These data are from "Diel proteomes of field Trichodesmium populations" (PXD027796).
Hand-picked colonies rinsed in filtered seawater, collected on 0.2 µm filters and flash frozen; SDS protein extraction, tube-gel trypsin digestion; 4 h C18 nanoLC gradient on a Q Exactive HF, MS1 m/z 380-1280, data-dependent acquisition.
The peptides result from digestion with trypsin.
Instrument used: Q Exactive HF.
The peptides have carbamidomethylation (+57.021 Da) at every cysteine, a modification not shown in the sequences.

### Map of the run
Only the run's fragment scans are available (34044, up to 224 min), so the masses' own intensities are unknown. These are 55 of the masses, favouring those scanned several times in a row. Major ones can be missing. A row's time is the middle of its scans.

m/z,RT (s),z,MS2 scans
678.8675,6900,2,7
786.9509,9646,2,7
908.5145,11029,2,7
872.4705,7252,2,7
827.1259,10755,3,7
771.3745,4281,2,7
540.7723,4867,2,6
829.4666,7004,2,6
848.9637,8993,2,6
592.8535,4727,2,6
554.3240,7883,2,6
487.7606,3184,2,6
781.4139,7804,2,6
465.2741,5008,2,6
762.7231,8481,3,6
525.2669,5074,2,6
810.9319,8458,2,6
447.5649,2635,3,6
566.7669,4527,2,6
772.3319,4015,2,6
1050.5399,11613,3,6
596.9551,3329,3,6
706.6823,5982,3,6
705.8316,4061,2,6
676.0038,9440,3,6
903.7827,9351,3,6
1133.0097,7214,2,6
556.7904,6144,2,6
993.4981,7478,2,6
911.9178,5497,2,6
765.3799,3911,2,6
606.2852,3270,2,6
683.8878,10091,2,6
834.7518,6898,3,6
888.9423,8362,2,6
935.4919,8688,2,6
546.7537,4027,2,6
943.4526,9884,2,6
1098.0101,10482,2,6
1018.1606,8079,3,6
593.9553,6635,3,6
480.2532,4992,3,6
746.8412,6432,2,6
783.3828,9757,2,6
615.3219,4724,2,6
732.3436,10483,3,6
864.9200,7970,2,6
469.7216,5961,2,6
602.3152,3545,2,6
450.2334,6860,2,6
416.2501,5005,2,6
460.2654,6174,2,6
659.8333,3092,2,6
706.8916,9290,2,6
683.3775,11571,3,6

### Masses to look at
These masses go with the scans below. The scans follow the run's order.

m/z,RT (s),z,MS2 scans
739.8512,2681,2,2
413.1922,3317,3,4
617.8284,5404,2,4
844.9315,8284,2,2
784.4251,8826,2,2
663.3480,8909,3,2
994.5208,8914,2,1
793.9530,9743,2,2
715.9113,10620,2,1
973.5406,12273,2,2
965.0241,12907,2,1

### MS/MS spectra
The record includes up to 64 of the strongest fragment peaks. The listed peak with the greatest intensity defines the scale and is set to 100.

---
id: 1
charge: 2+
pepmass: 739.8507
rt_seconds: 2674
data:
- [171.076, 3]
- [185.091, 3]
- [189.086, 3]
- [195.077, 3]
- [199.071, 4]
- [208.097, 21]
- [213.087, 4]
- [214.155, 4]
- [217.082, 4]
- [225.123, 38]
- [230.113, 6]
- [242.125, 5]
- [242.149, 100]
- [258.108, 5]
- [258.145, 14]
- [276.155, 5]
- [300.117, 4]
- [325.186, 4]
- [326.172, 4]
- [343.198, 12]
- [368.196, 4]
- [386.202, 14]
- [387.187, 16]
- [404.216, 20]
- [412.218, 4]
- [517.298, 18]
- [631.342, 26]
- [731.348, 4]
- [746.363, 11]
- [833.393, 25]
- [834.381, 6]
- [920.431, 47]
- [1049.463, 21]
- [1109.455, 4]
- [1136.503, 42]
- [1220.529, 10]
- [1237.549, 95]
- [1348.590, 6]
Identified fragments:
mz,ion
276.155,y2
404.216,y3
517.298,y4
631.342,y5
746.363,y6
833.393,y7
920.431,y8
1049.463,y9
1136.503,y10
1237.549,y11
242.149,b2
343.198,b3
258.145,y2-H2O
386.202,y3-H2O
387.187,y3-NH3
1220.529,y11-NH3
1348.590,y12-NH3
225.123,b2-NH3
325.186,b3-H2O
326.172,b3-NH3
412.218,b4-H2O
214.155,a2
731.348,parent-NH3^2+
171.076,int(TS-H2O)
189.086,int(TS)
199.071,int(SE-H2O)
217.082,int(SE)
230.113,int(QT)
258.108,int(QE)
First choice: LQTSESSDNLQEK, probability 99%

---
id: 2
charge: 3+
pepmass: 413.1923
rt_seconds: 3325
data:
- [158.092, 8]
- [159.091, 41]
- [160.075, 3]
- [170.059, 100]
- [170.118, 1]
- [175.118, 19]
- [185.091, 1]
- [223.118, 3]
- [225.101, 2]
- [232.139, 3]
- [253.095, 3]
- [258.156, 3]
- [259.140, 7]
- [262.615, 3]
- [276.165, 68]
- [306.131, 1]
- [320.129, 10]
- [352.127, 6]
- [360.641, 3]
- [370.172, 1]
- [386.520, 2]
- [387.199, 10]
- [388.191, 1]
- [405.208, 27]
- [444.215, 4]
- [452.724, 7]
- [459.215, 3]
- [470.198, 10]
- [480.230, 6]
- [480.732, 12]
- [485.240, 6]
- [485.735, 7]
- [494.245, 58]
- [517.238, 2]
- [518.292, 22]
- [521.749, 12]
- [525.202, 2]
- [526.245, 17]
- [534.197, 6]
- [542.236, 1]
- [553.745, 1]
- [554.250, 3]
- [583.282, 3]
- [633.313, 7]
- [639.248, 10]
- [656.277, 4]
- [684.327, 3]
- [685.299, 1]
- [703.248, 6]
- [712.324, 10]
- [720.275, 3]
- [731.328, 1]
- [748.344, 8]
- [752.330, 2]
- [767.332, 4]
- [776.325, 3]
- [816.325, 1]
Identified fragments:
mz,ion
175.118,y1
276.165,y2
405.208,y3
518.292,y4
633.313,y5
748.344,y6
452.724,y7^2+
526.245,y8^2+
720.275,b5
360.641,b5^2+
158.092,y1-NH3
258.156,y2-H2O
259.140,y2-NH3
387.199,y3-H2O
444.215,y7-NH3^2+
494.245,y8-CH4SO^2+
517.238,y8-H2O^2+
656.277,b5-CH4SO
703.248,b5-NH3
352.127,b5-NH3^2+
816.325,b6-NH3
534.197,int(M[Oxidation]RDD)
159.091,W immonium
First choice: WM[Oxidation]RDDLETR, probability 99%

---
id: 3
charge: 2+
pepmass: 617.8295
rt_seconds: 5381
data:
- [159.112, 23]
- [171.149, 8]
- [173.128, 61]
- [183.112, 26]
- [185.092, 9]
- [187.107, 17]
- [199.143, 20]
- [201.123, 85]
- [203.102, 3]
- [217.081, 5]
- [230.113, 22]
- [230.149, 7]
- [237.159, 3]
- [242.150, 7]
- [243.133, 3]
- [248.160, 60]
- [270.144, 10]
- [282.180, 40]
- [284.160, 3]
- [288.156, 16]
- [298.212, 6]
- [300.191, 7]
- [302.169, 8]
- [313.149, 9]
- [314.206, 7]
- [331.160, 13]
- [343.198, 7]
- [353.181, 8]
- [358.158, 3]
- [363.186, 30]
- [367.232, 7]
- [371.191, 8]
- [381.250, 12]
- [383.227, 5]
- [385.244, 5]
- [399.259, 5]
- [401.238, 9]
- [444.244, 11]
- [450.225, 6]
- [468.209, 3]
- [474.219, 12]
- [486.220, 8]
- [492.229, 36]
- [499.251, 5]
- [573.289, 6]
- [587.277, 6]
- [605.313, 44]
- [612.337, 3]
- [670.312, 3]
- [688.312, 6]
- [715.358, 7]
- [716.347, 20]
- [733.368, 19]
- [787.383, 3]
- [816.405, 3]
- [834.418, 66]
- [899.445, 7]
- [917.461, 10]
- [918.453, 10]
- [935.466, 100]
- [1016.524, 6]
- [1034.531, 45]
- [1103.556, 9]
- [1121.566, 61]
Identified fragments:
mz,ion
248.160,y2
363.186,y3
492.229,y4
605.313,y5
733.368,y6
834.418,y7
1034.531,y9
1121.566,y10
201.123,b2
314.206,b3
401.238,b4
230.149,y2-H2O
474.219,y4-H2O
715.358,y6-H2O
716.347,y6-NH3
816.405,y7-H2O
1016.524,y9-H2O
1103.556,y10-H2O
183.112,b2-H2O
383.227,b4-H2O
612.337,b6-H2O
173.128,a2
217.081,int(DT)
230.113,int(TQ)
242.150,int(QL)
243.133,int(LE)
270.144,int(SLS-H2O)
284.160,int(LST-H2O)
288.156,int(SLS)
302.169,int(LST)
343.198,int(TQL)
353.181,int(QLE-H2O)
358.158,int(LED)
371.191,int(QLE)
486.220,int(QLED)
First choice: ISLSTQLEDTK, probability 99%

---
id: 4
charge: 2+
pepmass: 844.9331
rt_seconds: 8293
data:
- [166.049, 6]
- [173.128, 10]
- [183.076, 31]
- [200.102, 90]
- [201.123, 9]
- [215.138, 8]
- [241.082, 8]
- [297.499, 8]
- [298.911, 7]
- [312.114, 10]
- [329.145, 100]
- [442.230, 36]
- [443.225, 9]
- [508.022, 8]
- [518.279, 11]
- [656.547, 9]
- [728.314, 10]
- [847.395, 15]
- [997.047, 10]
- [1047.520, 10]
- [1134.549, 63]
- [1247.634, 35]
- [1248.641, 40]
Identified fragments:
mz,ion
518.279,y4
847.395,y7
1047.520,y9
1134.549,y10
1247.634,y11
200.102,b2
329.145,b3
442.230,b4
183.076,b2-NH3
312.114,b3-NH3
173.128,int(IS-CO)
201.123,int(IS)
1248.641,y11 isotope
First choice: AQEIISSIEAEEIEK, probability 99%

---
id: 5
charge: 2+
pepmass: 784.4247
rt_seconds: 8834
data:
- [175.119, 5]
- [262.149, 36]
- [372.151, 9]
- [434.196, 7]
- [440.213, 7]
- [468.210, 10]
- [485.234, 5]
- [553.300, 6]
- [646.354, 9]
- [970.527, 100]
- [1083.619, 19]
Identified fragments:
mz,ion
175.119,y1
262.149,y2
434.196,y4
646.354,y6
970.527,y9
1083.619,y10
485.234,b5
468.210,b5-NH3
372.151,int(AGNE)
First choice: LAGNELPNLIVGDSR, probability 90%

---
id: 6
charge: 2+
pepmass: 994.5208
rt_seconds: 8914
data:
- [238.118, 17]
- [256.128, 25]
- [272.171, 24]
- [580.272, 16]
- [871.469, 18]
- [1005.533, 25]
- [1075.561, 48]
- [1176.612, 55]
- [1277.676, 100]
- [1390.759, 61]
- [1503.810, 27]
Identified fragments:
mz,ion
272.171,y2
1075.561,y10
1176.612,y11
1277.676,y12
1390.759,y13
1503.810,y14
871.469,y17-NH3^2+
580.272,b6-H2O
238.118,int(PGT-H2O)
256.128,int(PGT)
First choice: DNPGTLLTTAIETSSSKPR, probability 90%

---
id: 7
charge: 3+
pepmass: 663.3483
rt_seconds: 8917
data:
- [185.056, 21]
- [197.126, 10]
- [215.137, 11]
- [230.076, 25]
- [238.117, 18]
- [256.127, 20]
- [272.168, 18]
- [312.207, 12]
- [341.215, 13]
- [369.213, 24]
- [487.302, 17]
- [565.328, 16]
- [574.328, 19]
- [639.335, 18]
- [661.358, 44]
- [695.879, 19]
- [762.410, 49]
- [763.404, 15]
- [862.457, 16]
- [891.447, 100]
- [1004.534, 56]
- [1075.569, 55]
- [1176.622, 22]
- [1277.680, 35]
The same neutral mass as scan 6, in a different charge state and at about the same time. The peaks in common include that scan's y2, y10, y11 and y12.
Identified fragments:
mz,ion
272.168,y2
487.302,y4
574.328,y5
661.358,y6
762.410,y7
891.447,y8
1004.534,y9
1075.569,y10
1176.622,y11
1277.680,y12
639.335,y12^2+
695.879,y13^2+
230.076,b2
197.126,int(TL-H2O)
215.137,int(TL)
238.117,int(PGT-H2O)
256.127,int(PGT)
369.213,int(PGTL)
First choice: DNPGTLLTTAIETSSSKPR, probability 99%

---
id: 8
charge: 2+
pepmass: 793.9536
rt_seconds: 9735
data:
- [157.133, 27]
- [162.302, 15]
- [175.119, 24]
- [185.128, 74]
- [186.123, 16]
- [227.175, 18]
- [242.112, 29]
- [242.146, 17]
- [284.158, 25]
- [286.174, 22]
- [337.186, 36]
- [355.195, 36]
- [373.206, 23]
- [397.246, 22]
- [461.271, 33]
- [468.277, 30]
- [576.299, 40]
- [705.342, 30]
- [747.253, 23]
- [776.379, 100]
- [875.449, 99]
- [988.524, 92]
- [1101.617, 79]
Identified fragments:
mz,ion
461.271,y4
576.299,y5
705.342,y6
776.379,y7
875.449,y8
988.524,y9
1101.617,y10
185.128,b2
286.174,b3
373.206,b4
355.195,b4-H2O
468.277,b5-H2O
157.133,a2
227.175,int(II)
First choice: LATSIILVAEDNSLK, probability 99%

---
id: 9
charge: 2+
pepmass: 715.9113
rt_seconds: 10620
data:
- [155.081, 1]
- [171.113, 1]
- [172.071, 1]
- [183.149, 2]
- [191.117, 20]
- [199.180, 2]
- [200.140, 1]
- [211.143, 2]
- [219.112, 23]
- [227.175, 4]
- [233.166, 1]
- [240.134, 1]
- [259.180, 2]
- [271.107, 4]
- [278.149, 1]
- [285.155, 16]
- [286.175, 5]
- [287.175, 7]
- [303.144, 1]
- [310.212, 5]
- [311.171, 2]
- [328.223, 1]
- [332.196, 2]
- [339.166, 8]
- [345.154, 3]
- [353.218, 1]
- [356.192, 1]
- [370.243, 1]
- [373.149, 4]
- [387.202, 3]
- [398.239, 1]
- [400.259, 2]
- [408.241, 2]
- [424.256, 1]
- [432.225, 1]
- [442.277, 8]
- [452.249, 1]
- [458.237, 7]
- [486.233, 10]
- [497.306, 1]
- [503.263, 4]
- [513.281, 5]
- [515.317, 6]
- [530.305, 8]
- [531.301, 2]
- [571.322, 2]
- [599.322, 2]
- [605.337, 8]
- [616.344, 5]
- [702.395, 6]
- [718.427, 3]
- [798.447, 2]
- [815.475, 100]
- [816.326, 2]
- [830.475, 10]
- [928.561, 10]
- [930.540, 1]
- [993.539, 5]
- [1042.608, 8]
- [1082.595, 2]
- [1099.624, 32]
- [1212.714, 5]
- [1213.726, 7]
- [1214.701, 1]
Identified fragments:
mz,ion
286.175,y3
442.277,y4
605.337,y5
718.427,y6
815.475,y7
408.241,y7^2+
928.561,y8
1042.608,y9
1099.624,y10
1212.714,y11
219.112,b2
332.196,b3
503.263,b5
616.344,b6
171.113,y2-H2O
798.447,y7-NH3
1082.595,y10-NH3
486.233,b5-NH3
599.322,b6-NH3
191.117,a2
155.081,int(PG)
172.071,int(GN)
183.149,int(LP-CO)
211.143,int(LP)
285.155,int(IGN)
398.239,int(IGNL)
432.225,int(FIGN)
530.305,int(PIYR)
1213.726,y11 isotope
First choice: AFIGNLPIYRPGL, probability 99%

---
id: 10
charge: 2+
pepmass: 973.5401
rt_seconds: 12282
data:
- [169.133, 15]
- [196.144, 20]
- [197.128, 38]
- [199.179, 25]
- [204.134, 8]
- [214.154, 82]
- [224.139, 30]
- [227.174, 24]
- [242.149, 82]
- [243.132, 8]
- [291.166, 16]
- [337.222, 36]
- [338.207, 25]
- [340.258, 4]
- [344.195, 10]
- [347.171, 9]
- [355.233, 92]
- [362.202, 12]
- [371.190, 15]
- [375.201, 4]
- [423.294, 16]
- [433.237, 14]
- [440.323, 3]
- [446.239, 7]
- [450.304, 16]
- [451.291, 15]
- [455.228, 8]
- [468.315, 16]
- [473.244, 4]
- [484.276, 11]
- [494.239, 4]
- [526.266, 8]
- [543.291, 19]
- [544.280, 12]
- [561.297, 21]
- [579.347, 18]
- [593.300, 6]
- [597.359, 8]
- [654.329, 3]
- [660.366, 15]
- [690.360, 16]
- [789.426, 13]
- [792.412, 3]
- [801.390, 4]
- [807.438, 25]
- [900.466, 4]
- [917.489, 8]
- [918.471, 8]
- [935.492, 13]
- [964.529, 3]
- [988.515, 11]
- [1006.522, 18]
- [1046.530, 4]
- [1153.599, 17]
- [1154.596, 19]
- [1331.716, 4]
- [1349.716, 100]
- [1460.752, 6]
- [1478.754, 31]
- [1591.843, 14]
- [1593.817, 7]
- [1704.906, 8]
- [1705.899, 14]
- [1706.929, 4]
Identified fragments:
mz,ion
204.134,y2
291.166,y3
362.202,y4
433.237,y5
561.297,y6
660.366,y7
807.438,y8
935.492,y9
1006.522,y10
1153.599,y11
1349.716,y13
1478.754,y14
1591.843,y15
242.149,b2
355.233,b3
468.315,b4
597.359,b5
344.195,y4-H2O
543.291,y6-H2O
789.426,y8-H2O
917.489,y9-H2O
918.471,y9-NH3
988.515,y10-H2O
1331.716,y13-H2O
1460.752,y14-H2O
224.139,b2-H2O
337.222,b3-H2O
338.207,b3-NH3
450.304,b4-H2O
451.291,b4-NH3
579.347,b5-H2O
214.154,a2
440.323,a4
964.529,parent-H2O^2+
169.133,int(PV-CO)
197.128,int(PV)
199.179,int(IL-CO)
227.174,int(IL)
243.132,int(IE)
340.258,int(ILI)
347.171,int(FAQ)
375.201,int(QFV)
446.239,int(VFAQ)
494.239,int(FAQF)
690.360,int(PVFAQF)
1154.596,y11 isotope
First choice: QILIEPVFAQFVQAASGK, probability 99%

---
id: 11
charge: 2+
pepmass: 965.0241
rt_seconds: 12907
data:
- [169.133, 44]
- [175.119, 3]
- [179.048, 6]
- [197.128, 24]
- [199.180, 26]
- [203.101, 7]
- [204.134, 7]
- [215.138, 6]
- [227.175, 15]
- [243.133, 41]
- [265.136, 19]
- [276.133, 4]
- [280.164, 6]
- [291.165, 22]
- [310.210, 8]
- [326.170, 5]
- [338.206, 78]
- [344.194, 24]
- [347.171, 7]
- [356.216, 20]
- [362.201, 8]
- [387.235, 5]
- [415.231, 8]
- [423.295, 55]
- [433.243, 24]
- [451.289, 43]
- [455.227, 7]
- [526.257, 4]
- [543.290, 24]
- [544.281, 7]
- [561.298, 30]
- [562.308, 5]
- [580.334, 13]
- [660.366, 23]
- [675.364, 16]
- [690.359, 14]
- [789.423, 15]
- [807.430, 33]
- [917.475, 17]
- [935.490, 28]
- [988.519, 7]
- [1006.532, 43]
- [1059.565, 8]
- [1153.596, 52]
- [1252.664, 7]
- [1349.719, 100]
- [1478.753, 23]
Relative to scan 10, the neutral mass is about 17.03 Da lighter. The peaks in common include that scan's y6, y7, y8, y9, y10, y11, y13 and y14. Shifted by that mass: scan 10's b3 to 338.206, b4 to 451.289, b5 to 580.334.
Identified fragments:
mz,ion
204.134,y2
291.165,y3
362.201,y4
433.243,y5
561.298,y6
660.366,y7
807.430,y8
935.490,y9
1006.532,y10
1153.596,y11
1252.664,y12
1349.719,y13
675.364,y13^2+
1478.753,y14
338.206,b3
451.289,b4
580.334,b5
344.194,y4-H2O
415.231,y5-H2O
543.290,y6-H2O
789.423,y8-H2O
917.475,y9-H2O
988.519,y10-H2O
197.128,a2
310.210,a3
423.295,a4
199.180,int(IL-CO)
215.138,int(IE-CO)
227.175,int(IL)
243.133,int(IE)
276.133,int(QF)
326.170,int(EPV)
347.171,int(FAQ)
356.216,int(LIE)
690.359,int(PVFAQF)
First choice: [Gln->pyro-Glu]-QILIEPVFAQFVQAASGK, probability 99%

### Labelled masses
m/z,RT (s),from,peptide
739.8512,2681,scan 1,LQTSESSDNLQEK
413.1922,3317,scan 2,WM[Oxidation]RDDLETR
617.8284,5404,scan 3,ISLSTQLEDTK
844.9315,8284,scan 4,AQEIISSIEAEEIEK
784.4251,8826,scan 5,LAGNELPNLIVGDSR
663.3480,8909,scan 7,DNPGTLLTTAIETSSSKPR
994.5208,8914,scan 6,DNPGTLLTTAIETSSSKPR
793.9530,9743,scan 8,LATSIILVAEDNSLK
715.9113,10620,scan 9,AFIGNLPIYRPGL
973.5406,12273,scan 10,QILIEPVFAQFVQAASGK
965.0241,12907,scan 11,[Gln->pyro-Glu]-QILIEPVFAQFVQAASGK